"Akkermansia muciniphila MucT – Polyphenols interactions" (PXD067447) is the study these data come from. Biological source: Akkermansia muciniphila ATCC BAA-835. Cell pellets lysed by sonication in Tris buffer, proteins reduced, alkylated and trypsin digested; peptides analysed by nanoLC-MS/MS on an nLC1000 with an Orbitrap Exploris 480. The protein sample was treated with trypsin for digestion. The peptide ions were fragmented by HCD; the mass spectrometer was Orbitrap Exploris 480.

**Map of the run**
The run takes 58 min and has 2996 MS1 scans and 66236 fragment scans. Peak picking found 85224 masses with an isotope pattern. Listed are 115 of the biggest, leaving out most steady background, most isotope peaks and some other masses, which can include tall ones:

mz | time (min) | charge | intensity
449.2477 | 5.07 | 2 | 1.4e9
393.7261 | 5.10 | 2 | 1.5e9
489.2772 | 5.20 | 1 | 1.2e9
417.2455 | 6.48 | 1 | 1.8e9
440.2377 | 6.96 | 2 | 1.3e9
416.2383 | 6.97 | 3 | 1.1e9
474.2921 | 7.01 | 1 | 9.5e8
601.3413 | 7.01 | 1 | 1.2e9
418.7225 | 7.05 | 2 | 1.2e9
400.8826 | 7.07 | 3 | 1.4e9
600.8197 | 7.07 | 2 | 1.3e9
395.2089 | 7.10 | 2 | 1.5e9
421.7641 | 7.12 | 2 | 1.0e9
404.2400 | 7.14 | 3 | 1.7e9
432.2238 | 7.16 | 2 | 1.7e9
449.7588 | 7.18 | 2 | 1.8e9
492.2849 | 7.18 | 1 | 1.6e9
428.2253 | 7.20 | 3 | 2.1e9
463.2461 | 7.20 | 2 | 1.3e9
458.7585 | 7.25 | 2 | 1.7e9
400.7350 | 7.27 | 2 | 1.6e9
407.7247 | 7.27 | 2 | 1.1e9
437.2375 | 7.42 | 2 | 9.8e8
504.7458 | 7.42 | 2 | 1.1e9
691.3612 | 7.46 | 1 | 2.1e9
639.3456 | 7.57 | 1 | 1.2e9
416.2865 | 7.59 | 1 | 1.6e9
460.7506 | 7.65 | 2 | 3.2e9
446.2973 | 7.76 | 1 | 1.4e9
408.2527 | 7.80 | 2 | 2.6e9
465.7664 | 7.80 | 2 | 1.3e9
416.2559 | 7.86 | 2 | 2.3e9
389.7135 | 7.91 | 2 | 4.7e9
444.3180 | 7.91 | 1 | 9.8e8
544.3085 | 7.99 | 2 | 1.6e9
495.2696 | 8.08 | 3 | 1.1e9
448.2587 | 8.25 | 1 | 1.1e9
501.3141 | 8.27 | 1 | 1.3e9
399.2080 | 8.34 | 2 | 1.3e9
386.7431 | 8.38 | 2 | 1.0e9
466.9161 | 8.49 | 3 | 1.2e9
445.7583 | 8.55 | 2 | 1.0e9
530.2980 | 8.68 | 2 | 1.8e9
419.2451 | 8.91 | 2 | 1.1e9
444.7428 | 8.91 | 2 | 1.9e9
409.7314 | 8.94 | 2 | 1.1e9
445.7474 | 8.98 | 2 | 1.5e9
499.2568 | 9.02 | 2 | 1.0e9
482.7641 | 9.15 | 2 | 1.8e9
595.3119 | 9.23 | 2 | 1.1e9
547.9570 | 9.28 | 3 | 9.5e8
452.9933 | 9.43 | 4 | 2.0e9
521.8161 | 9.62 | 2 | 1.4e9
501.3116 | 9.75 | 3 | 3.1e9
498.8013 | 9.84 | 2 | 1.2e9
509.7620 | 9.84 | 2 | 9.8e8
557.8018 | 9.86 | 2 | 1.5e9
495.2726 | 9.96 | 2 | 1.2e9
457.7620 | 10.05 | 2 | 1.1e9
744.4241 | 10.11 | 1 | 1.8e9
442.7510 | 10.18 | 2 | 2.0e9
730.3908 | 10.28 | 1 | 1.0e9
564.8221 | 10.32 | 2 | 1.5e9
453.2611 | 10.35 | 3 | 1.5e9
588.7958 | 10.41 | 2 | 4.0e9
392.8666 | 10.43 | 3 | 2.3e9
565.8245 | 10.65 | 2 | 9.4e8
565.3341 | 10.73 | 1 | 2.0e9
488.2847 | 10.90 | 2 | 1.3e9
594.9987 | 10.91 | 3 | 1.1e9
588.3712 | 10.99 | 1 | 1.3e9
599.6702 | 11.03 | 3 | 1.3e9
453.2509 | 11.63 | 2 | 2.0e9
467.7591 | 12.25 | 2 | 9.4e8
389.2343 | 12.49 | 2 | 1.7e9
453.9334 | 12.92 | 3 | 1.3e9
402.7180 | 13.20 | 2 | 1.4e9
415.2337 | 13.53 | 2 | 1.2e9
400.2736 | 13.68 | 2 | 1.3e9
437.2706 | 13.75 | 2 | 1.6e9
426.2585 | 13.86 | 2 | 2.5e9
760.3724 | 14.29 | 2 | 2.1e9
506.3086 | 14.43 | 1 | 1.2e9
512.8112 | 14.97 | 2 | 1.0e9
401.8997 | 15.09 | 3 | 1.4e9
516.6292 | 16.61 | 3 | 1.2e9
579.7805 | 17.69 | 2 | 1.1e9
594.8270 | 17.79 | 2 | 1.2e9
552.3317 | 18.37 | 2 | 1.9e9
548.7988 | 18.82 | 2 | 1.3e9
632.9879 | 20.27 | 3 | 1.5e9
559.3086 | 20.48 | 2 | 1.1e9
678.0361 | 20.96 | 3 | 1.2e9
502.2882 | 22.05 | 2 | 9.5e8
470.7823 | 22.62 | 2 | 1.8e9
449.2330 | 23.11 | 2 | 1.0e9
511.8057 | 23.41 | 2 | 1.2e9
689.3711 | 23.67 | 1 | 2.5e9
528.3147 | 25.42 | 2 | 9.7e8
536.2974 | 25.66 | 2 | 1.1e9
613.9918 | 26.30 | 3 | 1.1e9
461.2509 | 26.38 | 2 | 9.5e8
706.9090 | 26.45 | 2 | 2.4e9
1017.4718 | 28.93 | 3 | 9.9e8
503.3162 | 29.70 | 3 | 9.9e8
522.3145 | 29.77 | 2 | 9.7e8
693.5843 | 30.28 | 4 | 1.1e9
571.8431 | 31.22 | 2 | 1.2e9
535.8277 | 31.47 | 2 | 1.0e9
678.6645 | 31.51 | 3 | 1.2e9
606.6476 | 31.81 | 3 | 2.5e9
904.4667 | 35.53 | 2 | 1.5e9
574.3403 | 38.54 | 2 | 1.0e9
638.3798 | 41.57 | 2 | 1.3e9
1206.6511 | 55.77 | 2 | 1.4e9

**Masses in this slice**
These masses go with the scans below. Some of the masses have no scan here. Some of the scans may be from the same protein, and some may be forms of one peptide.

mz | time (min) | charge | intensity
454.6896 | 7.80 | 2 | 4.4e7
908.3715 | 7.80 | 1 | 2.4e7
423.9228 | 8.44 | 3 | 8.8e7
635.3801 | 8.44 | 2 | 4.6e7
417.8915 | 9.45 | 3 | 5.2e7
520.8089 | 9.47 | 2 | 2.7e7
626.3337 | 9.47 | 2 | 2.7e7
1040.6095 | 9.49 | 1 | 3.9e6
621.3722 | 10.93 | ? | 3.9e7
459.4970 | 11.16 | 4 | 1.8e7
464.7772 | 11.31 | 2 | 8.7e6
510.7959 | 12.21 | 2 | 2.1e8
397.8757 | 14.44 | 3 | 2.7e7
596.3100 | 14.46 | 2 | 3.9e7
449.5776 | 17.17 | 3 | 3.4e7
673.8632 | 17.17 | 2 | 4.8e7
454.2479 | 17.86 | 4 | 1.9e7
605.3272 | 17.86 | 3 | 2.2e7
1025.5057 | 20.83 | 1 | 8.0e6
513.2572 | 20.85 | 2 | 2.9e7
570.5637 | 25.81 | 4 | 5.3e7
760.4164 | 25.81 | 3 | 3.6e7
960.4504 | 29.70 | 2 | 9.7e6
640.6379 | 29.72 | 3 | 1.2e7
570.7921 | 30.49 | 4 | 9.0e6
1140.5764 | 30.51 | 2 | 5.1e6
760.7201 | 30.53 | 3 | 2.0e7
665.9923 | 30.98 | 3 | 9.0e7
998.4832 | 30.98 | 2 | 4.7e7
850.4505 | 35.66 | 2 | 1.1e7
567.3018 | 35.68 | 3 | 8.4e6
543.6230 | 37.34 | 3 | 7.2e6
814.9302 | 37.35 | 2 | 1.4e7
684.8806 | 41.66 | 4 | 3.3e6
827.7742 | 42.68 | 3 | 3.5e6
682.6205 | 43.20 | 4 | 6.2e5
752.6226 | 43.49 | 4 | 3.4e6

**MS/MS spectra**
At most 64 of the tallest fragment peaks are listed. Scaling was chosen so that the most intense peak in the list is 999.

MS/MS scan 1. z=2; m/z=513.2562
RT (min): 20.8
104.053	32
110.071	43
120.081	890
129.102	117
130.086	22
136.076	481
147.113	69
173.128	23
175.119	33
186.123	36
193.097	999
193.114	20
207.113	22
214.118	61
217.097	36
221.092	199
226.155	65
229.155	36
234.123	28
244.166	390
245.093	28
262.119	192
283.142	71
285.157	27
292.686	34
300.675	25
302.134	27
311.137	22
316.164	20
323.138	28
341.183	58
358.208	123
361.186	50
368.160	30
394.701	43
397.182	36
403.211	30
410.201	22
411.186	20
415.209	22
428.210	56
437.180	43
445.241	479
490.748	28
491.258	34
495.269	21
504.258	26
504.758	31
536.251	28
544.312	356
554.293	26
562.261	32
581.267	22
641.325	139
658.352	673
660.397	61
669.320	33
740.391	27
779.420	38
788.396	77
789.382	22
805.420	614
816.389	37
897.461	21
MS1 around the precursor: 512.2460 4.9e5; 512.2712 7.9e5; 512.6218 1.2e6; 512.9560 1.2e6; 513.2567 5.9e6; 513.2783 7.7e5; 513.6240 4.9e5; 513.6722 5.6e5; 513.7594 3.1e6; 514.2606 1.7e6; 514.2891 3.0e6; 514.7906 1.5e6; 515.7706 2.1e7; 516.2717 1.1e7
Peak identities: 147.113 [y1 +K], 244.166 [y2 +P], 358.208 [y3 +N], 445.241 [y4 +S], 544.312 [y5 +V], 658.352 [y6 +N], 805.420 [y7 +F], 403.211 [y7^2], 221.092 [b2 +GY], 368.160 [b3 +F], 581.267 [b5 +NV], 129.102 [y1-18], 130.086 [y1-17], 226.155 [y2-18], 341.183 [y3-17], 428.210 [y4-17], 214.118 [y4-18^2], 641.325 [y6-17], 788.396 [y7-17], 394.701 [y7-17^2], 193.097 [a2], 234.123 [internal FN-28], 262.119 [internal FN], 283.142 [internal YF-28], 311.137 [internal YF], 361.186 [internal FNV], 120.081 [imm F], 136.076 [imm Y]
Ranked matches:
1. GYFNVSNPK (99%)
Source protein: Beta-galactosidase (Amuc_1686, B2UM60)

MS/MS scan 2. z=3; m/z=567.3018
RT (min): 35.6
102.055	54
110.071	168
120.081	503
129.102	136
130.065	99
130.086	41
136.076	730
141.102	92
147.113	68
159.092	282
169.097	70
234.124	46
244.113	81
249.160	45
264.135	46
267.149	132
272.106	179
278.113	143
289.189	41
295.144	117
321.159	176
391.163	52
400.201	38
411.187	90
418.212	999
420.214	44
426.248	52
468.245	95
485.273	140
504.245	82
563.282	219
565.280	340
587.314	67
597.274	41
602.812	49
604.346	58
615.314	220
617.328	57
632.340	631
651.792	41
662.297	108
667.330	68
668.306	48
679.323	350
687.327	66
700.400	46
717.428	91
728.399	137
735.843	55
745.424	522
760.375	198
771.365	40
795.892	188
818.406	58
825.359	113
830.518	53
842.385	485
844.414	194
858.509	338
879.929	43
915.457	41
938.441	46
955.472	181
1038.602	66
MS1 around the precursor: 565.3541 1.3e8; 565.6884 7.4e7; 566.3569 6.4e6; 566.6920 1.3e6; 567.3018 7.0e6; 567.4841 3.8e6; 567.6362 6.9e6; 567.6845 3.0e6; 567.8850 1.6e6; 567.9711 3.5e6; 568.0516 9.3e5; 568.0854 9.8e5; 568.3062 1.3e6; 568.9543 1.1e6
Peak identities: 147.113 [y1 +K], 321.159 [y2 +C[Propionamide]], 418.212 [y3 +P], 565.280 [y4 +F], 679.323 [y5 +N], 842.385 [y6 +Y], 955.472 [y7 +I], 485.273 [b4], 632.340 [b5 +F], 745.424 [b6 +L], 858.509 [b7 +I], 129.102 [y1-18], 130.086 [y1-17], 400.201 [y3-18], 662.297 [y5-17], 825.359 [y6-17], 938.441 [y7-17], 468.245 [b4-17], 615.314 [b5-17], 728.399 [b6-17], 604.346 [a5], 717.428 [a6], 830.518 [a7], 244.113 [internal PC[Propionamide]-28], 272.106 [internal PC[Propionamide]], 278.113 [internal YN], 391.163 [internal ENF], 504.245 [internal LENF], 102.055 [imm E], 120.081 [imm F], 136.076 [imm Y]
Ranked matches:
1. KLENFLIYNFPC[Propionamide]K (90%)
Source protein: Beta-galactosidase (Amuc_1686, B2UM60)

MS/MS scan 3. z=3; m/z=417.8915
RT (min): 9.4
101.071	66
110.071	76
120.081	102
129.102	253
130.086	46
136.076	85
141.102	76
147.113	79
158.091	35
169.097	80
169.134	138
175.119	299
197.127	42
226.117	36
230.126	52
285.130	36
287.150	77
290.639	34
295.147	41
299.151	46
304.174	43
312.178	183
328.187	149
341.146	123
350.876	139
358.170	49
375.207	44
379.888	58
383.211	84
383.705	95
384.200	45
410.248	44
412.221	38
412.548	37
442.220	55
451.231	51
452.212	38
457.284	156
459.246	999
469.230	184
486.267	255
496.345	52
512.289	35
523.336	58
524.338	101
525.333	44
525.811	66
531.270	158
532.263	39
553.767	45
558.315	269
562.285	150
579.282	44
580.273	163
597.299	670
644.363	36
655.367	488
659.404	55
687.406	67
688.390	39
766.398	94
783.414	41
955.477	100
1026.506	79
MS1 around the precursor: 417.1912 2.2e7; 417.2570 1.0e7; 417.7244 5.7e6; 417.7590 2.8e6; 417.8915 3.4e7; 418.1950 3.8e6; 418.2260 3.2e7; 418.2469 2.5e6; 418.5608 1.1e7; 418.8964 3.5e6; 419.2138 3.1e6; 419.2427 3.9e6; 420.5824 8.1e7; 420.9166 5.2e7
Peak identities: 175.119 [y1 +R], 312.178 [y2 +H], 459.246 [y3 +F], 230.126 [y3^2], 558.315 [y4 +V], 655.367 [y5 +P], 328.187 [y5^2], 955.477 [y8 +GDQ], 1026.506 [y9 +A], 562.285 [y10^2 +P], 597.299 [b6], 299.151 [b6^2], 158.091 [y1-17], 442.220 [y3-17], 766.398 [y6-17], 383.705 [y6-17^2], 469.230 [y8-18^2], 553.767 [y10-17^2], 169.097 [b4-17^2], 451.231 [b5-18], 452.212 [b5-17], 226.117 [b5-18^2], 579.282 [b6-18], 580.273 [b6-17], 290.639 [b6-17^2], 169.134 [internal PV-28], 197.127 [internal PV], 341.146 [internal DQP], 384.200 [internal VFH], 101.071 [imm Q], 110.071 [imm H], 120.081 [imm F]
Ranked matches:
1. KPAGDQPVFHR (99%)
Source protein: Beta-galactosidase (Amuc_1686, B2UM60)

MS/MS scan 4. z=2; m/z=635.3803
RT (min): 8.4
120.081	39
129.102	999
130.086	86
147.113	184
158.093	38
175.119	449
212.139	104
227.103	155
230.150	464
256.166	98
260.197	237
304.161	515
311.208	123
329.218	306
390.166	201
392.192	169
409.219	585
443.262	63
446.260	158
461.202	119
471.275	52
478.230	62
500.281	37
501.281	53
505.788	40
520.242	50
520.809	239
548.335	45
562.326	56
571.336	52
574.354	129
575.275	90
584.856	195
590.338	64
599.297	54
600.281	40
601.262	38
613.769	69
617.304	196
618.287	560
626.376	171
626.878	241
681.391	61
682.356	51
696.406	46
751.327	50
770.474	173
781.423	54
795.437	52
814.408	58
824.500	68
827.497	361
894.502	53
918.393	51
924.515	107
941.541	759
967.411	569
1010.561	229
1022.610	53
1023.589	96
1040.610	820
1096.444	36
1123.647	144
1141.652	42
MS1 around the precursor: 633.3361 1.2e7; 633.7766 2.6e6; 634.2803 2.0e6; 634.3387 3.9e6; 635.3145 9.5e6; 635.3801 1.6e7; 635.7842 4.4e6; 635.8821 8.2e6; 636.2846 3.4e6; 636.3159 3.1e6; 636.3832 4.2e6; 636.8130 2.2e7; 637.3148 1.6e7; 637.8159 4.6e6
Peak identities: 147.113 [y1 +K], 260.197 [y2 +L], 446.260 [y4 +GE], 574.354 [y5 +K], 770.474 [y7 +PV], 827.497 [y8 +G], 941.541 [y9 +N], 471.275 [y9^2], 1040.610 [y10 +V], 520.809 [y10^2], 584.856 [y11^2 +K], 230.150 [b2 +TK], 329.218 [b3 +V], 443.262 [b4 +N], 500.281 [b5 +G], 696.406 [b7 +PV], 824.500 [b8 +K], 1010.561 [b10 +GE], 505.788 [b10^2], 1123.647 [b11 +L], 562.326 [b11^2], 129.102 [y1-18], 130.086 [y1-17], 924.515 [y9-17], 1023.589 [y10-17], 212.139 [b2-18], 311.208 [b3-18], 626.376 [p-18^2], 626.878 [p-18^2 iso1]
Ranked matches:
1. TKVNGPVKGELK (99%)
Source protein: Beta-galactosidase (Amuc_1686, B2UM60)

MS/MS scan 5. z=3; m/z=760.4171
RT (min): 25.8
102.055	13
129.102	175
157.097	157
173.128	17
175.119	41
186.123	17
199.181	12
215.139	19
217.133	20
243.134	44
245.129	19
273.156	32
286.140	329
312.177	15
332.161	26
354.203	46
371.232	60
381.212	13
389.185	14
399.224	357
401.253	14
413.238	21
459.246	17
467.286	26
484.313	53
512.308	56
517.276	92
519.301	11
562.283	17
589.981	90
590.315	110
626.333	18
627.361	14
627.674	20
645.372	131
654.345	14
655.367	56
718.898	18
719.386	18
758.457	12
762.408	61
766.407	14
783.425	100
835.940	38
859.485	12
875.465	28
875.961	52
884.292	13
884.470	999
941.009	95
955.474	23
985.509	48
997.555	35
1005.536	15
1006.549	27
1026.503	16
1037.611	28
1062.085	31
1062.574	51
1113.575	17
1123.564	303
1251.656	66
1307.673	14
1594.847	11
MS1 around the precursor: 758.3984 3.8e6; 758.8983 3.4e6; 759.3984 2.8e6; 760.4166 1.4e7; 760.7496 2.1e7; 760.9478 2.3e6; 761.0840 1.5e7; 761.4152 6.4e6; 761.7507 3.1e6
Peak identities: 175.119 [y1 +R], 312.177 [y2 +H], 459.246 [y3 +F], 655.367 [y5 +PV], 783.425 [y6 +Q], 955.474 [y8 +GD], 1026.503 [y9 +A], 1123.564 [y10 +P], 562.283 [y10^2], 1251.656 [y11 +K], 626.333 [y11^2], 718.898 [y13^2 +GK], 762.408 [y14^2 +S], 835.940 [y15^2 +F], 884.470 [y16^2 +P], 941.009 [y17^2 +I], 997.555 [y18^2 +L], 157.097 [b2 +GV], 286.140 [b3 +E], 399.224 [b4 +L], 512.308 [b5 +I], 627.361 [b12^2], 875.465 [y16-18^2], 875.961 [y16-17^2], 381.212 [b4-18], 129.102 [a2], 371.232 [a4], 484.313 [a5], 186.123 [internal GK], 215.139 [internal EL-28], 217.133 [internal PF-28], 243.134 [internal EL], 245.129 [internal PF], 273.156 [internal SGK], 332.161 [internal PFS], 401.253 [internal SGKK], 517.276 [internal PFSGK], 645.372 [internal PFSGKK], 102.055 [imm E]
Ranked matches:
1. GVELIPFSGKKPAGDQPVFHR (50%)
2. GVELLPFSGKKPAGDQPVFHR (50%)
These differ only by I and L, which have the same mass.
Source protein: Beta-galactosidase (Amuc_1686, B2UM60)

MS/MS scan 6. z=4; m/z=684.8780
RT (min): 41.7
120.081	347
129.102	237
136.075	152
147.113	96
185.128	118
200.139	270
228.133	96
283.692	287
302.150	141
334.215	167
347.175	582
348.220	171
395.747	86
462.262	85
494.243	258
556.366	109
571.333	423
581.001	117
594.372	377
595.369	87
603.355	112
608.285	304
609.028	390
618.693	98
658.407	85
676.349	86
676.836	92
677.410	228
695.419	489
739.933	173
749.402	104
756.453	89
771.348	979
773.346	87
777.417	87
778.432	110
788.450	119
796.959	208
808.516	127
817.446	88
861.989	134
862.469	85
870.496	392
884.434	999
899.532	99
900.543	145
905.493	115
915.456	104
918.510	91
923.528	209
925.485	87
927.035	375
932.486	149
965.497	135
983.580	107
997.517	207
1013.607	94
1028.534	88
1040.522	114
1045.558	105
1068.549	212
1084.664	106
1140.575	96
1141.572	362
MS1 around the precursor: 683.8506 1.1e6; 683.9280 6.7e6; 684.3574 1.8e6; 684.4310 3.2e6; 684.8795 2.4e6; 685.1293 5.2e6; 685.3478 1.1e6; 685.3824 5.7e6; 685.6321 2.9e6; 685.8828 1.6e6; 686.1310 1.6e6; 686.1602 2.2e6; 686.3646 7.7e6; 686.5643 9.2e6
Peak identities: 147.113 [y1 +K], 347.175 [y3 +PC], 494.243 [y4 +F], 608.285 [y5 +N], 771.348 [y6 +Y], 884.434 [y7 +I], 997.517 [y8 +L], 594.372 [b6], 695.419 [b7 +T], 923.528 [b9 +LD], 739.933 [b14^2], 796.959 [b15^2 +N], 870.496 [b16^2 +F], 927.035 [b17^2 +L], 983.580 [b18^2 +I], 129.102 [y1-18], 677.410 [b7-18], 395.747 [b8-18^2], 788.450 [b15-17^2], 120.081 [imm F], 136.075 [imm Y]
Ranked matches:
1. GIRGPITLDGKKLENFLIYNFPCK (99%)
Source protein: Beta-galactosidase (Amuc_1686, B2UM60)

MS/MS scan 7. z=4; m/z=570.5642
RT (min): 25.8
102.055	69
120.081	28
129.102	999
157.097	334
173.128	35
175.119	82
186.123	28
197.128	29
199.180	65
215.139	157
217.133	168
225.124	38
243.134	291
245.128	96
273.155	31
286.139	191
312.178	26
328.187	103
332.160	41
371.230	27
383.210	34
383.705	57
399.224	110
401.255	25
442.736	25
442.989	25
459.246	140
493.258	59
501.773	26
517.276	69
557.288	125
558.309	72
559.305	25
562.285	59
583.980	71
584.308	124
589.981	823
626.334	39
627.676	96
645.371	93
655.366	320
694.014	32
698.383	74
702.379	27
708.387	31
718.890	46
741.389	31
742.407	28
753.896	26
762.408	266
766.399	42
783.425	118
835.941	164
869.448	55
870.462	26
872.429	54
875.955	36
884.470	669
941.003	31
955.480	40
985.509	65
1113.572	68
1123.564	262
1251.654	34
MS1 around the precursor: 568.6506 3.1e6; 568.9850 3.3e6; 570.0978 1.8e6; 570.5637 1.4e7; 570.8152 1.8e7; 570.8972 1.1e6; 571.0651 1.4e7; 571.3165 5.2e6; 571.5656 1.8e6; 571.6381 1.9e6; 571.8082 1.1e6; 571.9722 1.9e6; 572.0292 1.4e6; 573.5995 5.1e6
Peak identities: 175.119 [y1 +R], 312.178 [y2 +H], 459.246 [y3 +F], 558.309 [y4 +V], 655.366 [y5 +P], 328.187 [y5^2], 783.425 [y6 +Q], 955.480 [y8 +GD], 1123.564 [y10 +PA], 562.285 [y10^2], 1251.654 [y11 +K], 626.334 [y11^2], 718.890 [y13^2 +GK], 762.408 [y14^2 +S], 835.941 [y15^2 +F], 884.470 [y16^2 +P], 589.981 [y16^3], 941.003 [y17^2 +I], 627.676 [y17^3], 708.387 [y19^3 +EL], 157.097 [b2 +GV], 286.139 [b3 +E], 399.224 [b4 +L], 702.379 [b20^3], 766.399 [y6-17], 383.705 [y6-17^2], 753.896 [y14-17^2], 875.955 [y16-17^2], 129.102 [a2], 371.230 [a4], 186.123 [internal GK], 197.128 [internal PV], 215.139 [internal EL-28], 217.133 [internal PF-28], 225.124 [internal EL-18], 243.134 [internal EL], 245.128 [internal PF], 273.155 [internal SGK], 332.160 [internal PFS], 517.276 [internal PFSGK], 645.371 [internal PFSGKK], 102.055 [imm E], 120.081 [imm F]
Ranked matches:
1. GVELIPFSGKKPAGDQPVFHR (50%)
2. GVELLPFSGKKPAGDQPVFHR (50%)
These differ only by I and L, which have the same mass.
Source protein: Beta-galactosidase (Amuc_1686, B2UM60)

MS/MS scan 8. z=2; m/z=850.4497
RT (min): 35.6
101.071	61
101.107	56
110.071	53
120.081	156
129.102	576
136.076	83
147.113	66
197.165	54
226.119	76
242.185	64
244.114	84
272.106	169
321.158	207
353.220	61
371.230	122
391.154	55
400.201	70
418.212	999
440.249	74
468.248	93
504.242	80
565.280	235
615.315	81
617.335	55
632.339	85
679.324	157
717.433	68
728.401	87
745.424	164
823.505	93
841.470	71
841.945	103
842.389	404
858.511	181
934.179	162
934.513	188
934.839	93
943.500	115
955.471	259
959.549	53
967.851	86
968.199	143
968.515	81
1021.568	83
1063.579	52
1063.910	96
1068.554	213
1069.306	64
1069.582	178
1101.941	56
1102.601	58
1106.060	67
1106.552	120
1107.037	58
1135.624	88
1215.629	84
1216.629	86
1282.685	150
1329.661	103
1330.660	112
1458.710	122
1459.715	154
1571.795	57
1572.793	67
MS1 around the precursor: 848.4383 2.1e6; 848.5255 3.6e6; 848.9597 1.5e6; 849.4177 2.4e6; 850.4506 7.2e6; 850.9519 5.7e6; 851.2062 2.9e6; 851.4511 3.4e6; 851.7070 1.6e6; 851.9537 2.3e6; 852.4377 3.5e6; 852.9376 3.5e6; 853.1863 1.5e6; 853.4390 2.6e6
Same neutral mass as scan 2, at another charge and at about the same time. Recurring here: scan 2's b7, y1, y2, y3, y4, y5, y6 and y7.
Peak identities: 147.113 [y1 +K], 321.158 [y2 +C[Propionamide]], 418.212 [y3 +P], 565.280 [y4 +F], 679.324 [y5 +N], 842.389 [y6 +Y], 955.471 [y7 +I], 1068.554 [y8 +L], 1215.629 [y9 +F], 1329.661 [y10 +N], 1458.710 [y11 +E], 1571.795 [y12 +L], 242.185 [b2 +KL], 371.230 [b3 +E], 632.339 [b5 +NF], 745.424 [b6 +L], 858.511 [b7 +I], 1021.568 [b8 +Y], 1135.624 [b9 +N], 1282.685 [b10 +F], 129.102 [y1-18], 400.201 [y3-18], 353.220 [b3-18], 468.248 [b4-17], 615.315 [b5-17], 728.401 [b6-17], 101.107 [a1], 717.433 [a6], 841.945 [p-17^2], 272.106 [internal PC[Propionamide]], 504.242 [internal LENF], 120.081 [imm F], 136.076 [imm Y], 1216.629 [y9 iso1], 1330.660 [y10 iso1], 1459.715 [y11 iso1], 1572.793 [y12 iso1]
Ranked matches:
1. KLENFLIYNFPC[Propionamide]K (90%)
Source protein: Beta-galactosidase (Amuc_1686, B2UM60)

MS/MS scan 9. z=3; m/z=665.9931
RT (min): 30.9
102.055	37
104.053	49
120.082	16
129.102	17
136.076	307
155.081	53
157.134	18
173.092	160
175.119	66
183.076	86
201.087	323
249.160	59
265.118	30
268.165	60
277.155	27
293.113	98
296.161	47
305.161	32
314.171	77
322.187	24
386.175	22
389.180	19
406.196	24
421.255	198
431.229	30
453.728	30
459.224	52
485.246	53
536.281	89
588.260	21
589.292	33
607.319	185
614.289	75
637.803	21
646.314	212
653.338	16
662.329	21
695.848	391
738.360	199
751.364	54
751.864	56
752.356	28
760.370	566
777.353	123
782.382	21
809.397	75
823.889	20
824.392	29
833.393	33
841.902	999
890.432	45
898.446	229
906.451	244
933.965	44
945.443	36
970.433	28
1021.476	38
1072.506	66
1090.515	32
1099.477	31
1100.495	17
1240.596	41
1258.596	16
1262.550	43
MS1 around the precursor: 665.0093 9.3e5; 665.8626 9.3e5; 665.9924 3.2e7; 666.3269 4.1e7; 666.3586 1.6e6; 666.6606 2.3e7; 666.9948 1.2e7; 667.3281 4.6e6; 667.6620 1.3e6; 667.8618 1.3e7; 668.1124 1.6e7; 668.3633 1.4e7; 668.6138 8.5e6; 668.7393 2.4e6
Peak identities: 175.119 [y1 +R], 322.187 [y2 +F], 421.255 [y3 +V], 536.281 [y4 +D], 607.319 [y5 +A], 738.360 [y6 +M], 809.397 [y7 +A], 906.451 [y8 +P], 453.728 [y8^2], 1021.476 [y9 +D], 589.292 [y10^2 +R], 646.314 [y11^2 +N], 695.848 [y12^2 +V], 760.370 [y13^2 +E], 841.902 [y14^2 +Y], 898.446 [y15^2 +I], 933.965 [y16^2 +A], 201.087 [b2 +EA], 314.171 [b3 +I], 1090.515 [b9], 1258.596 [b11 +PA], 305.161 [y2-17], 637.803 [y11-17^2], 751.364 [y13-18^2], 833.393 [y14-17^2], 183.076 [b2-18], 296.161 [b3-18], 459.224 [b4-18], 588.260 [b5-18], 1072.506 [b9-18], 1240.596 [b11-18], 102.055 [a1], 173.092 [a2], 249.160 [internal IY-28], 265.118 [internal YE-28], 277.155 [internal IY], 293.113 [internal YE], 386.175 [internal NRD], 406.196 [internal IYE], 485.246 [internal VNRD], 104.053 [imm M], 120.082 [imm F], 136.076 [imm Y], 751.864 [y13-18^2 iso1]
Ranked matches:
1. EAIYEVNRDPAMADVFR (99%)
Source protein: Beta-galactosidase (Amuc_1686, B2UM60)

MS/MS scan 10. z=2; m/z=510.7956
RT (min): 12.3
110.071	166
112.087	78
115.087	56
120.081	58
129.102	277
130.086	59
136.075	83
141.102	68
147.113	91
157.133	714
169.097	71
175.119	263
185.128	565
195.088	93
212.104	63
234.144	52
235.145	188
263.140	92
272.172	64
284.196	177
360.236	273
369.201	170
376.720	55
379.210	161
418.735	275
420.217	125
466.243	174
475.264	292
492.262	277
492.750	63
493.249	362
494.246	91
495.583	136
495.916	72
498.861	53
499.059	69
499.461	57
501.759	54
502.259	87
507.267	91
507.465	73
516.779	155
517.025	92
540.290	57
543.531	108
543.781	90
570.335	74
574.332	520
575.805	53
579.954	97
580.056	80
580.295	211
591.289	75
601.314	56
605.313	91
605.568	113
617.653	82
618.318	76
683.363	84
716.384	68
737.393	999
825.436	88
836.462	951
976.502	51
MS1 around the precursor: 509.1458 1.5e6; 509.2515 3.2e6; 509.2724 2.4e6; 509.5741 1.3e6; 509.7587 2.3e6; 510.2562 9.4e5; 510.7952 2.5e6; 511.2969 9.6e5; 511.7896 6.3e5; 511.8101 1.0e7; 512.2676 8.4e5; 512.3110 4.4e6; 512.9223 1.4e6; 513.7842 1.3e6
Peak identities: 175.119 [y1 +R], 360.236 [y3 +GK], 475.264 [y4 +D], 574.332 [y5 +V], 737.393 [y6 +Y], 369.201 [y6^2], 836.462 [y7 +V], 418.735 [y7^2], 185.128 [b2 +AI], 284.196 [b3 +V], 157.133 [a2], 235.145 [internal VY-28], 263.140 [internal VY], 112.087 [imm R-17], 136.075 [imm Y]
Ranked matches:
1. AIVYVDGKR (99%)
Source protein: Beta-galactosidase (Amuc_1686, B2UM60)

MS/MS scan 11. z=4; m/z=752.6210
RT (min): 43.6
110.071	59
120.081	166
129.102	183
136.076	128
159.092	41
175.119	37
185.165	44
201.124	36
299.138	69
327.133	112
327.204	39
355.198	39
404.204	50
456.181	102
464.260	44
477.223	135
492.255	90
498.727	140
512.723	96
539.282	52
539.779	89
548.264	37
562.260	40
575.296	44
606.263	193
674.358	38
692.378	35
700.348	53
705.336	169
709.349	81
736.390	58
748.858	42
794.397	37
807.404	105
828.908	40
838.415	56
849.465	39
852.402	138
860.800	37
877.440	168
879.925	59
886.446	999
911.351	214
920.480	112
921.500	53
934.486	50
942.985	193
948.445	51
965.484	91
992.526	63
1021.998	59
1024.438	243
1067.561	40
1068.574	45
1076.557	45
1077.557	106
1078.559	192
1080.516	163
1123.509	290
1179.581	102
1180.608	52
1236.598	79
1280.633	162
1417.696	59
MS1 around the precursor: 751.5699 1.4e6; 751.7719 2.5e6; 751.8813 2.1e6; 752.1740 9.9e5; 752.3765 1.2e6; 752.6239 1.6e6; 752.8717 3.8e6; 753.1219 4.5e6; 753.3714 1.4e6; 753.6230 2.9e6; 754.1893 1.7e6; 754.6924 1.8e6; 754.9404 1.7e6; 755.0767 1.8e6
Peak identities: 175.119 [y1 +R], 477.223 [y4 +NMG], 606.263 [y5 +E], 705.336 [y6 +V], 852.402 [y7 +F], 965.484 [y8 +I], 1080.516 [y9 +D], 1179.581 [y10 +V], 1280.633 [y11 +T], 1417.696 [y12 +H], 709.349 [y12^2], 794.397 [y14^2 +GL], 886.446 [y16^2 +PS], 942.985 [y17^2 +I], 992.526 [y18^2 +V], 911.351 [b7], 456.181 [b7^2], 1024.438 [b8 +I], 512.723 [b8^2], 1123.509 [b9 +V], 562.260 [b9^2], 1236.598 [b10 +I], 1021.998 [b18^2], 700.348 [y12-18^2], 828.908 [y15-18^2], 877.440 [y16-18^2], 934.486 [y17-17^2], 201.124 [internal TV], 355.198 [internal IPSG], 492.255 [internal PSGLH], 110.071 [imm H], 120.081 [imm F], 136.076 [imm Y]
Ranked matches:
1. YKQDSC[Propionamide]DIVIPSGLHTVDIFVENMGR (65%)
Source protein: Beta-galactosidase (Amuc_1686, B2UM60), if the peptide is right

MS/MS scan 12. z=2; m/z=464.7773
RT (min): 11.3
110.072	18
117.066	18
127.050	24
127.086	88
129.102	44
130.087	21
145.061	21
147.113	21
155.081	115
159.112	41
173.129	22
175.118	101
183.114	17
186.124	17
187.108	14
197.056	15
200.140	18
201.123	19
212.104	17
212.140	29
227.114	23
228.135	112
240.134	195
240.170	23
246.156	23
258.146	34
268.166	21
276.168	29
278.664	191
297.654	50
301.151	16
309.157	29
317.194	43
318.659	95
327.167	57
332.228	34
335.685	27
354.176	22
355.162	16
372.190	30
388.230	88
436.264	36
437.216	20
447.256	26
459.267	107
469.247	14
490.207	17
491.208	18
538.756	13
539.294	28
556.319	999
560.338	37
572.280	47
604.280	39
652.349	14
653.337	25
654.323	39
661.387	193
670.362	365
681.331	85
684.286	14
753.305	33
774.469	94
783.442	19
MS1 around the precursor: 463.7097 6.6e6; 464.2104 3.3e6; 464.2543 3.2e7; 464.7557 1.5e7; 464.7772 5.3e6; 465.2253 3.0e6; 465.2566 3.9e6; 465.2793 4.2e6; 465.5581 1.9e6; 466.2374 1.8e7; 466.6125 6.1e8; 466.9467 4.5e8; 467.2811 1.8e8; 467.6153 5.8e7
Peak identities: 147.113 [y1 +K], 332.228 [y3 +GK], 447.256 [y4 +D], 560.338 [y5 +L], 661.387 [y6 +T], 774.469 [y7 +I], 436.264 [y8^2 +P], 155.081 [b2 +GP], 268.166 [b3 +I], 129.102 [y1-18], 130.087 [y1-17], 127.086 [a2], 240.170 [a3]
Ranked matches:
1. GPITLDGKK (99%)
Source protein: Beta-galactosidase (Amuc_1686, B2UM60)
Another precursor seems to contribute: GSINPAAAAR (2+, m/z 464.25): 145.061 [b2], 175.118 [y1], 246.156 [y2], 258.146 [b3], 317.194 [y3], 372.190 [b4], 388.230 [y4], 459.267 [y5], 556.319 [y6], 670.362 [y7], 783.442 [y8]

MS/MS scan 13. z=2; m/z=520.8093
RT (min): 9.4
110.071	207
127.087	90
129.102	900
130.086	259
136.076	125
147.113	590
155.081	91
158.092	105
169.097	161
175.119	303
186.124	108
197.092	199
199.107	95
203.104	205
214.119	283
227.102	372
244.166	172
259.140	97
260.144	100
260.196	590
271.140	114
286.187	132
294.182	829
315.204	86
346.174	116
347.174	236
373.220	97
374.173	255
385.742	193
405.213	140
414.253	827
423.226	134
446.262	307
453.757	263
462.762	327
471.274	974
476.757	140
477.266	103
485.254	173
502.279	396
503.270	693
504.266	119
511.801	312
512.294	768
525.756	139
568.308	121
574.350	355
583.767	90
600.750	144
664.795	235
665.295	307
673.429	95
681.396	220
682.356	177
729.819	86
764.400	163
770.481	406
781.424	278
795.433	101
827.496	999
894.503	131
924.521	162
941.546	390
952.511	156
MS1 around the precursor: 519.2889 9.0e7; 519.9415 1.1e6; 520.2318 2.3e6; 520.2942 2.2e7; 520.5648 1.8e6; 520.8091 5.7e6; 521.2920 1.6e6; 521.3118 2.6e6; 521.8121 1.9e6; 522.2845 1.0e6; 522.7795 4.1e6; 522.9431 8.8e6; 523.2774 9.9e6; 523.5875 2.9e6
Compared with scan 4, this peptide measures about 229.14 Da lighter. The peaks in common include that scan's y1, y2, y4, y5, y7, y8, y9 and y9^2. Moved by the same mass: scan 4's b4 to 214.119 (b2 here), b5 to 271.140 (b3 here), b10 to 781.424 (b8 here), b11 to 894.503 (b9 here).
Peak identities: 147.113 [y1 +K], 260.196 [y2 +L], 446.262 [y4 +GE], 574.350 [y5 +K], 673.429 [y6 +V], 770.481 [y7 +P], 385.742 [y7^2], 827.496 [y8 +G], 414.253 [y8^2], 941.546 [y9 +N], 471.274 [y9^2], 214.119 [b2 +VN], 271.140 [b3 +G], 781.424 [b8], 894.503 [b9 +L], 129.102 [y1-18], 130.086 [y1-17], 924.521 [y9-17], 462.762 [y9-17^2], 197.092 [b2-17], 764.400 [b8-17], 186.124 [a2], 511.801 [p-18^2], 512.294 [p-17^2], 127.087 [internal GP-28], 155.081 [internal GP]
Ranked matches:
1. VNGPVKGELK (99%)
Source protein: Beta-galactosidase (Amuc_1686, B2UM60)

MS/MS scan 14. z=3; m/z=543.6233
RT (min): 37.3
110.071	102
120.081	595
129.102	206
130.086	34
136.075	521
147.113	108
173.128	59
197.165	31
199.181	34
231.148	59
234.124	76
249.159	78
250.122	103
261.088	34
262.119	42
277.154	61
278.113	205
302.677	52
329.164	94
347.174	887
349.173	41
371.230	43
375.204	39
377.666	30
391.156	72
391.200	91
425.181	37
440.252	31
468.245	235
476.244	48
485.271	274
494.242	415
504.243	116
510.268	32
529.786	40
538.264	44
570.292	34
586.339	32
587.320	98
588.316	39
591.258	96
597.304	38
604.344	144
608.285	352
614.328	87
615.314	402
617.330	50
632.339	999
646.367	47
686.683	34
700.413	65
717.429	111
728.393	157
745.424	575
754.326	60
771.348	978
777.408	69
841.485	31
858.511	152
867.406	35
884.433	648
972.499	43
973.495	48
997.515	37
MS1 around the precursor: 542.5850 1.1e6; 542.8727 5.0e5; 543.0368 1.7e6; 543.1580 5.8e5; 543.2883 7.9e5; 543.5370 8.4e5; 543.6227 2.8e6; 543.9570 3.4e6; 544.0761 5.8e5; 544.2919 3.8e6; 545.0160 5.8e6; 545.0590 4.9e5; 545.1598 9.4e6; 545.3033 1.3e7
Compared with scan 2, the neutral mass is about 71.04 Da lighter. The peaks in common include that scan's b4, b5, b6, b7 and y1. Moved by the same mass: that scan's y2 to 250.122, y3 to 347.174, y4 to 494.242, y5 to 608.285, y6 to 771.348.
Peak identities: 147.113 [y1 +K], 250.122 [y2 +C], 347.174 [y3 +P], 494.242 [y4 +F], 608.285 [y5 +N], 771.348 [y6 +Y], 884.433 [y7 +I], 997.515 [y8 +L], 371.230 [b3 +KLE], 485.271 [b4 +N], 632.339 [b5 +F], 745.424 [b6 +L], 858.511 [b7 +I], 129.102 [y1-18], 130.086 [y1-17], 329.164 [y3-18], 591.258 [y5-17], 754.326 [y6-17], 377.666 [y6-17^2], 867.406 [y7-17], 468.245 [b4-17], 614.328 [b5-18], 615.314 [b5-17], 728.393 [b6-17], 841.485 [b7-17], 604.344 [a5], 717.429 [a6], 234.124 [internal NF-28], 249.159 [internal IY-28], 262.119 [internal NF], 277.154 [internal IY], 278.113 [internal YN], 375.204 [internal NFL], 391.200 [internal IYN], 425.181 [internal YNF], 504.243 [internal LENF], 538.264 [internal IYNF], 120.081 [imm F], 136.075 [imm Y]
Ranked matches:
1. KLENFLIYNFPCK (99%)
Source protein: Beta-galactosidase (Amuc_1686, B2UM60)

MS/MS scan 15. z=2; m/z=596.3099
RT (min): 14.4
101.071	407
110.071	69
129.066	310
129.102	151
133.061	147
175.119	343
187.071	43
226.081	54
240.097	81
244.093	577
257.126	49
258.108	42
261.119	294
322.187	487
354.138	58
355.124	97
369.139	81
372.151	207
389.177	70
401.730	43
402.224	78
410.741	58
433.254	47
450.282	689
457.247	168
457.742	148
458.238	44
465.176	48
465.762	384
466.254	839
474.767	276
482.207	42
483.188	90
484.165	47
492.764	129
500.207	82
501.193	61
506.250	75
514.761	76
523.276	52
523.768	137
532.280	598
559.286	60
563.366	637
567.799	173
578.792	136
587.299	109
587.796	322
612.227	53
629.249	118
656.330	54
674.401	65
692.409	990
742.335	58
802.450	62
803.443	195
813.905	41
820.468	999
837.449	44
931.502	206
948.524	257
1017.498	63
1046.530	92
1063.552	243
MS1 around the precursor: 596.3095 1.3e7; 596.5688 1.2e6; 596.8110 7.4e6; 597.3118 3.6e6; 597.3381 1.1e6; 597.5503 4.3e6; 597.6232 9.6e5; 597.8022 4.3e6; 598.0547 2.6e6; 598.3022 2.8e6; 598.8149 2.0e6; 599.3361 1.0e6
Peak identities: 175.119 [y1 +R], 322.187 [y2 +F], 450.282 [y3 +K], 563.366 [y4 +I], 692.409 [y5 +E], 820.468 [y6 +Q], 410.741 [y6^2], 948.524 [y7 +Q], 474.767 [y7^2], 1063.552 [y8 +D], 532.280 [y8^2], 567.799 [y9^2 +A], 129.066 [b2 +GA], 244.093 [b3 +D], 372.151 [b4 +Q], 500.207 [b5 +Q], 629.249 [b6 +E], 742.335 [b7 +I], 1017.498 [b9 +KF], 433.254 [y3-17], 674.401 [y5-18], 802.450 [y6-18], 803.443 [y6-17], 401.730 [y6-18^2], 402.224 [y6-17^2], 931.502 [y7-17], 465.762 [y7-18^2], 466.254 [y7-17^2], 1046.530 [y8-17], 523.276 [y8-18^2], 523.768 [y8-17^2], 559.286 [y9-17^2], 226.081 [b3-18], 354.138 [b4-18], 355.124 [b4-17], 483.188 [b5-17], 612.227 [b6-17], 101.071 [a2], 587.299 [p-18^2], 587.796 [p-17^2], 187.071 [internal AD], 240.097 [internal QE-18], 257.126 [internal QQ], 258.108 [internal QE], 501.193 [internal DQQE]
Ranked matches:
1. GADQQEIKFR (99%)
Source protein: Beta-galactosidase (Amuc_1686, B2UM60)

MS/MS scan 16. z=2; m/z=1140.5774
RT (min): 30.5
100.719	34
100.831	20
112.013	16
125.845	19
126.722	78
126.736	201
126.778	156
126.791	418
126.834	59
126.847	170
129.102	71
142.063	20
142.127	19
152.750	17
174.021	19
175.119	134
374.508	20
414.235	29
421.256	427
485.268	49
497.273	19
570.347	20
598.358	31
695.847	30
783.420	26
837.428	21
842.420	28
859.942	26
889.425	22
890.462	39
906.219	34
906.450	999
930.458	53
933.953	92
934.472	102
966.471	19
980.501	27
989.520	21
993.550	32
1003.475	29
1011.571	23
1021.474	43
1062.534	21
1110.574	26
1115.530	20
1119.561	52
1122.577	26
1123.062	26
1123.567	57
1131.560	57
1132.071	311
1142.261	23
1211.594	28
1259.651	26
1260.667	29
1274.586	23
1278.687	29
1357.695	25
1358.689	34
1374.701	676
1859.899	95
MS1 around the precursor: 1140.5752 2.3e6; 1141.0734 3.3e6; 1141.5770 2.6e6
Relative to scan 9, this peptide measures about 284.18 Da heavier. Shared peaks include that scan's y1, y3, y8, y9, y12^2 and y16^2. Shifted by that mass: that scan's b2 to 485.268 (b5 here), b3 to 598.358 (b6 here), b9 to 1374.701 (b12 here).
Peak identities: 175.119 [y1 +R], 421.256 [y3 +VF], 906.450 [y8], 1021.474 [y9 +D], 695.847 [y12^2 +VNR], 933.953 [y16^2], 1062.534 [y18^2 +KE], 414.235 [b4], 485.268 [b5 +A], 598.358 [b6 +I], 890.462 [b8 +YE], 989.520 [b9 +V], 1259.651 [b11 +NR], 1374.701 [b12 +D], 837.428 [b15^2 +PAM], 1859.899 [b17 +AD], 930.458 [b17^2], 889.425 [y8-17], 1003.475 [y9-18], 1274.586 [y11-17], 1357.695 [b12-17], 129.102 [a2], 1131.560 [p-18^2], 1132.071 [p-17^2], 1358.689 [b12-17 iso1]
Ranked matches:
1. GVKEAIYEVNRDPAMADVFR (99%)
Source protein: Beta-galactosidase (Amuc_1686, B2UM60)

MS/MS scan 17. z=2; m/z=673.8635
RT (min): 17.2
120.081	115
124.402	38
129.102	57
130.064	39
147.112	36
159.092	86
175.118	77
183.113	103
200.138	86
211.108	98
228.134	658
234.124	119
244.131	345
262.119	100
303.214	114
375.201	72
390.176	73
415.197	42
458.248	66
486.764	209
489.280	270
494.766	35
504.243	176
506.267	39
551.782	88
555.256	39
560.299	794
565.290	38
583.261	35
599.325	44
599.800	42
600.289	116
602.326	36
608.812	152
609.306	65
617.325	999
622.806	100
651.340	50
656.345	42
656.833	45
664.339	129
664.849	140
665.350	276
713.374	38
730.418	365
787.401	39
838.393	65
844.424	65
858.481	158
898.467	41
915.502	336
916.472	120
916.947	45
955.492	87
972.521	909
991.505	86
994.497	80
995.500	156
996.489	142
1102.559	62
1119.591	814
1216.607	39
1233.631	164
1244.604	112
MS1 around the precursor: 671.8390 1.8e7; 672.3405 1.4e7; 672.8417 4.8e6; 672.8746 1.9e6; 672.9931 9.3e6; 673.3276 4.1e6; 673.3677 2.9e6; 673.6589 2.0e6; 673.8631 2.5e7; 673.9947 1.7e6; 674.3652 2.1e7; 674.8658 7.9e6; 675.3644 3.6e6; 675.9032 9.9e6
Peak identities: 147.112 [y1 +K], 303.214 [y2 +R], 489.280 [y4 +GE], 730.418 [y6 +IQ], 858.481 [y7 +Q], 915.502 [y8 +G], 458.248 [y8^2], 972.521 [y9 +G], 486.764 [y9^2], 1119.591 [y10 +F], 560.299 [y10^2], 1233.631 [y11 +N], 228.134 [b2 +IN], 375.201 [b3 +F], 129.102 [y1-18], 599.325 [y5-18], 898.467 [y8-17], 955.492 [y9-17], 1102.559 [y10-17], 551.782 [y10-17^2], 1216.607 [y11-17], 608.812 [y11-17^2], 211.108 [b2-17], 415.197 [b4-17], 200.138 [a2], 664.849 [p-18^2], 665.350 [p-17^2], 234.124 [internal NF-28], 262.119 [internal NF], 390.176 [internal FGGQ], 120.081 [imm F]
Ranked matches:
1. INFGGQIQGERK (99%)
Source protein: Beta-galactosidase (Amuc_1686, B2UM60)

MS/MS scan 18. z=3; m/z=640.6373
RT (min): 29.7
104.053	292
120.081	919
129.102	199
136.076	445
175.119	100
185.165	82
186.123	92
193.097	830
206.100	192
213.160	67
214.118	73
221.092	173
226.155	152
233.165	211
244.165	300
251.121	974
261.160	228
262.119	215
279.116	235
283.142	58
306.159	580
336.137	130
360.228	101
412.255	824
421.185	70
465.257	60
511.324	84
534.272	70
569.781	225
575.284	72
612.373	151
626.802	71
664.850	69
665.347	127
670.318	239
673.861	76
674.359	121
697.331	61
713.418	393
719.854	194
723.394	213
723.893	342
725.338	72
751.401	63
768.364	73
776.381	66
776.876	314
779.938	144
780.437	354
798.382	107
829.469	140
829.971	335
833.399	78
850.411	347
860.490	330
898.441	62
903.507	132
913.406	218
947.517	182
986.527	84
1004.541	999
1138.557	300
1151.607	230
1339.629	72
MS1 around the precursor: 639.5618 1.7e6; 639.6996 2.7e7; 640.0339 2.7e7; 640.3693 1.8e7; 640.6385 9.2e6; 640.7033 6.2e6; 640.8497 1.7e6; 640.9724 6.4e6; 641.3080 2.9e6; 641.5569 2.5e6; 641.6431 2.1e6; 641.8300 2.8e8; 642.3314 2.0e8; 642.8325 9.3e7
Compared with scan 1, the neutral mass is about 894.39 Da heavier. The peaks in common include scan 1's b2. Moved by the same mass, divided by the ion's charge: that scan's y2 to 1138.557 (y9 here), y4 to 1339.629 (y11 here), y7^2 to 850.411 (y14^2 here).
Peak identities: 175.119 [y1 +R], 306.159 [y2 +M], 421.185 [y3 +D], 534.272 [y4 +L], 697.331 [y5 +Y], 798.382 [y6 +T], 913.406 [y7 +D], 1138.557 [y9 +PK], 569.781 [y9^2], 626.802 [y10^2 +N], 1339.629 [y11 +S], 670.318 [y11^2], 719.854 [y12^2 +V], 776.876 [y13^2 +N], 850.411 [y14^2 +F], 221.092 [b2 +GY], 768.364 [y13-17^2], 193.097 [a2], 104.053 [imm M], 120.081 [imm F], 136.076 [imm Y]
Ranked matches:
1. GYFNVSNPKDTYLDMR (99%)
Source protein: Beta-galactosidase (Amuc_1686, B2UM60)

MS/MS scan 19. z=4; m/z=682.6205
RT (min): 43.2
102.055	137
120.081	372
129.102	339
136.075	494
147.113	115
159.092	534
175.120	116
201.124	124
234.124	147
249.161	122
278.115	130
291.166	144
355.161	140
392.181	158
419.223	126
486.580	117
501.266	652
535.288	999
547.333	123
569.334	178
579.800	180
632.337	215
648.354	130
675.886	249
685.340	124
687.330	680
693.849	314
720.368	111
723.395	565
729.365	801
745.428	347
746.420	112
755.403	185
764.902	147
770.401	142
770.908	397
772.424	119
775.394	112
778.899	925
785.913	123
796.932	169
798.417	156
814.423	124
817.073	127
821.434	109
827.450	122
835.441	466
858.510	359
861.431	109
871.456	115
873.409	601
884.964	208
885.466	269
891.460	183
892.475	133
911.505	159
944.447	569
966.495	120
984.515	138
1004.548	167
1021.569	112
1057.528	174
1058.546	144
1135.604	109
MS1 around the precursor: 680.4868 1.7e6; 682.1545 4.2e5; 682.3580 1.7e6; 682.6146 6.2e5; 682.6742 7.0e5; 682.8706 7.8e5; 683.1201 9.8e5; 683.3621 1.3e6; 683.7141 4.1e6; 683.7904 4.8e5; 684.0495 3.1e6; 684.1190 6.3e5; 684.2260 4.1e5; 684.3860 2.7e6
Peak identities: 147.113 [y1 +K], 291.166 [y3 +SG], 535.288 [y5 +PF], 723.395 [y13^2], 796.932 [y14^2 +F], 632.337 [b5], 745.428 [b6 +L], 858.510 [b7 +I], 1021.569 [b8 +Y], 1135.604 [b9 +N], 129.102 [y1-18], 1004.548 [b8-17], 861.431 [b14-17^2], 102.055 [imm E], 120.081 [imm F], 136.075 [imm Y]
Ranked matches:
1. KLENFLIYNFPC[Propionamide]KGVELIPFSGK (15%)
2. KLENFLIYNFPC[Propionamide]KGVELLPFSGK (15%)
These differ only by I and L, which have the same mass.
Source protein: Beta-galactosidase (Amuc_1686, B2UM60), if the peptide is right

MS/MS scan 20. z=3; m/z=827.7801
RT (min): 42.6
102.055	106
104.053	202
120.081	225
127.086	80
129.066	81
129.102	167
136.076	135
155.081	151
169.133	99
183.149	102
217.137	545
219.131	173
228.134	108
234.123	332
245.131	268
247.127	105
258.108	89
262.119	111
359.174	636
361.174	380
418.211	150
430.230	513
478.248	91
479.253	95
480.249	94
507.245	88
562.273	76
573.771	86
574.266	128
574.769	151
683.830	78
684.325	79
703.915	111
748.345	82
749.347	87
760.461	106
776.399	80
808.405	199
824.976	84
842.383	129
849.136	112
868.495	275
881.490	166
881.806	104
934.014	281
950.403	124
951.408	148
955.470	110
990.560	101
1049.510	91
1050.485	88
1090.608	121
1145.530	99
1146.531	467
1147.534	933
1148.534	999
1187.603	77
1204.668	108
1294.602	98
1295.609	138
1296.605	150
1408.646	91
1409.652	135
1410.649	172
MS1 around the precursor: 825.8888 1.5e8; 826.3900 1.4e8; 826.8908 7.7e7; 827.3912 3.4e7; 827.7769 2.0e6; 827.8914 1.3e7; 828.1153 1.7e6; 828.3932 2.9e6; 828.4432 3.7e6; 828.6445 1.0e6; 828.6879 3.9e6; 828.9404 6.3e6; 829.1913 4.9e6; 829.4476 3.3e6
Peak identities: no assignments
Ranked matches: no reliable match

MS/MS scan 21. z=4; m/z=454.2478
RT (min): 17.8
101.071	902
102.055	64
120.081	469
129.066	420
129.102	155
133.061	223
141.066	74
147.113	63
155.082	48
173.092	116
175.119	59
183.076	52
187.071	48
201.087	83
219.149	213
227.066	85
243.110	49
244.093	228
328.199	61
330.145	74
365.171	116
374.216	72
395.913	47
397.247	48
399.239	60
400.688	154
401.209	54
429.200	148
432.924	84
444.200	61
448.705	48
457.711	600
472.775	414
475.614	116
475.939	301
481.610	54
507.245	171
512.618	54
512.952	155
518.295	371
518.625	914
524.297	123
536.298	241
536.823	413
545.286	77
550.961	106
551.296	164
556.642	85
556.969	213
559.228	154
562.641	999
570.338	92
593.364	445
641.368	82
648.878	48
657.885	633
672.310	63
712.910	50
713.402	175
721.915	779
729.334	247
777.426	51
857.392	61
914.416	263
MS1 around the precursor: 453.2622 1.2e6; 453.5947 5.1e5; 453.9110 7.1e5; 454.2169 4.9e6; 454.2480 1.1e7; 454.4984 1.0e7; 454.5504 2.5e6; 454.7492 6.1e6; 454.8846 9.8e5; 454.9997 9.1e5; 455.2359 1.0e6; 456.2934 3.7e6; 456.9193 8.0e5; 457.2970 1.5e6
Compared with scan 15, the neutral mass is about 622.36 Da heavier. The peaks in common include scan 15's b2, b3 and y1. Moved by the same mass, divided by the ion's charge: scan 15's y6^2 to 721.915 (y12^2 here).
Peak identities: 175.119 [y1 +R], 374.216 [y3 +QA], 570.338 [y5 +PV], 641.368 [y6 +A], 399.239 [y7^2 +R], 472.775 [y8^2 +F], 536.823 [y9^2 +K], 593.364 [y10^2 +I], 395.913 [y10^3], 657.885 [y11^2 +E], 721.915 [y12^2 +Q], 481.610 [y12^3], 524.297 [y13^3 +Q], 562.641 [y14^3 +D], 129.066 [b2 +GA], 244.093 [b3 +D], 648.878 [y11-18^2], 712.910 [y12-18^2], 713.402 [y12-17^2], 777.426 [y13-17^2], 101.071 [a2], 187.071 [internal AD], 518.295 [internal EIKF], 102.055 [imm E], 120.081 [imm F]
Ranked matches:
1. GADQQEIKFRAPVQAR (99%)
Source protein: Beta-galactosidase (Amuc_1686, B2UM60)
Another precursor seems to contribute: EAFVGGAGIDHCGK (3+, m/z 454.22): 147.113 [y1], 201.087 [b2], 444.200 [y4], 559.228 [y5], 672.310 [y6], 729.334 [y7], 857.392 [y9], 914.416 [y10]

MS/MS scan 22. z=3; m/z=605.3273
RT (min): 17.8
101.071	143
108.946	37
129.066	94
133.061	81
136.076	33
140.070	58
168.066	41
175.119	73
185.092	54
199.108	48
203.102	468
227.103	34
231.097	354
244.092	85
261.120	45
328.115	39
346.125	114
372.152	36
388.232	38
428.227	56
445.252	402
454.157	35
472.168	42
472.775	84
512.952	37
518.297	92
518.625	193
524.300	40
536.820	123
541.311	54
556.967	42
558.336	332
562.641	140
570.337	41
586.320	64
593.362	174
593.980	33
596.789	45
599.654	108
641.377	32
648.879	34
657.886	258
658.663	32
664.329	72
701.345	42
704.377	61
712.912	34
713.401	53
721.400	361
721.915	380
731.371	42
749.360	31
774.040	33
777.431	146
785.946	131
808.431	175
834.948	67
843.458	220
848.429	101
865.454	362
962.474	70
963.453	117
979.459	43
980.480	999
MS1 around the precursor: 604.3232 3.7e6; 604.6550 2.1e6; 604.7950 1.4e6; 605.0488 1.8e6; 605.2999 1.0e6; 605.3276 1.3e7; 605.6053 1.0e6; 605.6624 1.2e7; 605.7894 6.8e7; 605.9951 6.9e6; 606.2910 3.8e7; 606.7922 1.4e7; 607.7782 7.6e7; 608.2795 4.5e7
Same neutral mass as scan 21, at another charge and at about the same time. The peaks in common include that scan's y6, y8^2, y9^2, y10^2, y11^2, y12^2, y13^3 and y14^3.
Peak identities: 175.119 [y1 +R], 570.337 [y5], 641.377 [y6 +A], 472.775 [y8^2 +FR], 536.820 [y9^2 +K], 593.362 [y10^2 +I], 657.886 [y11^2 +E], 721.915 [y12^2 +Q], 785.946 [y13^2 +Q], 524.300 [y13^3], 843.458 [y14^2 +D], 562.641 [y14^3], 586.320 [y15^3 +A], 129.066 [b2 +GA], 244.092 [b3 +D], 372.152 [b4 +Q], 648.879 [y11-18^2], 712.912 [y12-18^2], 713.401 [y12-17^2], 777.431 [y13-17^2], 834.948 [y14-17^2], 101.071 [a2], 599.654 [p-17^3], 518.297 [internal EIKF]
Ranked matches:
1. GADQQEIKFRAPVQAR (99%)
Source protein: Beta-galactosidase (Amuc_1686, B2UM60)
Another precursor seems to contribute: TEDGSYLGRVN (2+, m/z 605.79): 133.061 [y1], 231.097 [b2], 346.125 [b3], 388.232 [y3], 445.252 [y4], 558.336 [y5], 721.400 [y6], 808.431 [y7], 865.454 [y8], 980.480 [y9]

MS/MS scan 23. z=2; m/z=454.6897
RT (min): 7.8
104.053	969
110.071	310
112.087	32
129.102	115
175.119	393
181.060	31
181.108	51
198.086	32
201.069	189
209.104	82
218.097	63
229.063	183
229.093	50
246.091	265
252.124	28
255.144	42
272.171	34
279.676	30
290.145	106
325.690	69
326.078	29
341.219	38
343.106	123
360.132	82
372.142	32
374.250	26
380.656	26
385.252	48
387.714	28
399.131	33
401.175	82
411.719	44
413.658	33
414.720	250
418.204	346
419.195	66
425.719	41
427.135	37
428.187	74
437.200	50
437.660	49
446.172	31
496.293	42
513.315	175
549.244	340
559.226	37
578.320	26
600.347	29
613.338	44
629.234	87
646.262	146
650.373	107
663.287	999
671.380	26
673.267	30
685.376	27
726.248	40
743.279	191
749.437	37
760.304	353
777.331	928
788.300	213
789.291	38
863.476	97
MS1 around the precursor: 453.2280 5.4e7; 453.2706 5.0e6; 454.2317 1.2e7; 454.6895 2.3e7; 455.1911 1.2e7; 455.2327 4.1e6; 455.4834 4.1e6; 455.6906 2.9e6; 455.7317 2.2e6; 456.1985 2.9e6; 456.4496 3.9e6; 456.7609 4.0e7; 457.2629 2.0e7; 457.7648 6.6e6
Peak identities: 175.119 [y1 +R], 290.145 [y2 +D], 418.204 [y3 +Q], 549.244 [y4 +M], 663.287 [y5 +N], 777.331 [y6 +N], 246.091 [b2 +MN], 360.132 [b3 +N], 401.175 [y3-17], 646.262 [y5-17], 760.304 [y6-17], 380.656 [y6-17^2], 229.063 [b2-17], 343.106 [b3-17], 218.097 [a2], 446.172 [p-17^2], 229.093 [internal NN], 104.053 [imm M], 112.087 [imm R-17]
Ranked matches:
1. MNNMQDR (99%)
Source protein: Beta-galactosidase (Amuc_1686, B2UM60)
Another precursor seems to contribute: HAYKNVHQIPR (3+, m/z 454.92): 209.104 [b2], 272.171 [y2], 385.252 [y3], 513.315 [y4], 650.373 [y5], 749.437 [y6]

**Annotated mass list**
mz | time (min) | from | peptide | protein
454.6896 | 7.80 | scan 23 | MNNMQDR | Beta-galactosidase (B2UM60)
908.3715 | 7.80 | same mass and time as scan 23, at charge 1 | MNNMQDR | Beta-galactosidase (B2UM60)
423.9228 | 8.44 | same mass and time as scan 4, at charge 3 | TKVNGPVKGELK | Beta-galactosidase (B2UM60)
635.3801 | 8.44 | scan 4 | TKVNGPVKGELK | Beta-galactosidase (B2UM60)
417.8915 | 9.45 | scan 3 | KPAGDQPVFHR | Beta-galactosidase (B2UM60)
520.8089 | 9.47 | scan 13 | VNGPVKGELK | Beta-galactosidase (B2UM60)
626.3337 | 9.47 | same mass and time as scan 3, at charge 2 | KPAGDQPVFHR | Beta-galactosidase (B2UM60)
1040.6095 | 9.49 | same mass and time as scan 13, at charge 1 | VNGPVKGELK | Beta-galactosidase (B2UM60)
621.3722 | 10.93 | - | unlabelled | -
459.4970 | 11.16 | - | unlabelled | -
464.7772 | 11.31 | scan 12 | GPITLDGKK | Beta-galactosidase (B2UM60)
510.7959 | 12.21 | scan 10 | AIVYVDGKR | Beta-galactosidase (B2UM60)
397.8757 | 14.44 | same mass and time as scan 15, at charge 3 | GADQQEIKFR | Beta-galactosidase (B2UM60)
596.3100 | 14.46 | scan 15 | GADQQEIKFR | Beta-galactosidase (B2UM60)
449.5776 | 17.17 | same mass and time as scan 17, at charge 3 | INFGGQIQGERK | Beta-galactosidase (B2UM60)
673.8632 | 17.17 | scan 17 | INFGGQIQGERK | Beta-galactosidase (B2UM60)
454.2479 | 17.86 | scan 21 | GADQQEIKFRAPVQAR | Beta-galactosidase (B2UM60)
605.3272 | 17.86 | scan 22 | GADQQEIKFRAPVQAR | Beta-galactosidase (B2UM60)
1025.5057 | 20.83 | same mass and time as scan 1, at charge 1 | GYFNVSNPK | Beta-galactosidase (B2UM60)
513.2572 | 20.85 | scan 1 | GYFNVSNPK | Beta-galactosidase (B2UM60)
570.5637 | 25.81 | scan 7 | GVELIPFSGKKPAGDQPVFHR (I or L uncertain) | Beta-galactosidase (B2UM60)
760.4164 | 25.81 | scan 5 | GVELIPFSGKKPAGDQPVFHR (I or L uncertain) | Beta-galactosidase (B2UM60)
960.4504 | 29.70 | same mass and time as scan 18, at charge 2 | GYFNVSNPKDTYLDMR | Beta-galactosidase (B2UM60)
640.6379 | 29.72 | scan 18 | GYFNVSNPKDTYLDMR | Beta-galactosidase (B2UM60)
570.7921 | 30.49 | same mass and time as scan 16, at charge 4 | GVKEAIYEVNRDPAMADVFR | Beta-galactosidase (B2UM60)
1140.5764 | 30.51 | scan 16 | GVKEAIYEVNRDPAMADVFR | Beta-galactosidase (B2UM60)
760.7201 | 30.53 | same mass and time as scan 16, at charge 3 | GVKEAIYEVNRDPAMADVFR | Beta-galactosidase (B2UM60)
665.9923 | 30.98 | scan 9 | EAIYEVNRDPAMADVFR | Beta-galactosidase (B2UM60)
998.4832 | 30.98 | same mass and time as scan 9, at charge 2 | EAIYEVNRDPAMADVFR | Beta-galactosidase (B2UM60)
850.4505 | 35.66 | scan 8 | KLENFLIYNFPC[Propionamide]K | Beta-galactosidase (B2UM60)
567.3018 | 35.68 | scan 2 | KLENFLIYNFPC[Propionamide]K | Beta-galactosidase (B2UM60)
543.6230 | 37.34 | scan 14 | KLENFLIYNFPCK | Beta-galactosidase (B2UM60)
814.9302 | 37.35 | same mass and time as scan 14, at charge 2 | KLENFLIYNFPCK | Beta-galactosidase (B2UM60)
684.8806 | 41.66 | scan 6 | GIRGPITLDGKKLENFLIYNFPCK | Beta-galactosidase (B2UM60)
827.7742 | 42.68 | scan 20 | unlabelled | -
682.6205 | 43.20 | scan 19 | KLENFLIYNFPC[Propionamide]KGVELIPFSGK (only a guess) | Beta-galactosidase (B2UM60), if the peptide is right
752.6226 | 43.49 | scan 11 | YKQDSC[Propionamide]DIVIPSGLHTVDIFVENMGR (uncertain) | Beta-galactosidase (B2UM60), if the peptide is right

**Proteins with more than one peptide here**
- Scans 1, 2, 3, 4, 5, 6, 7, 8, 9, 10, 12, 13, 14, 15, 16, 17, 18, 21, 22 and 23: 16 peptides of Beta-galactosidase (Amuc_1686, B2UM60). These scans cover residues 415-442, 476-548, 603-622 and 643-658 of its 780 residues. Scans 11 and 19 may belong here too.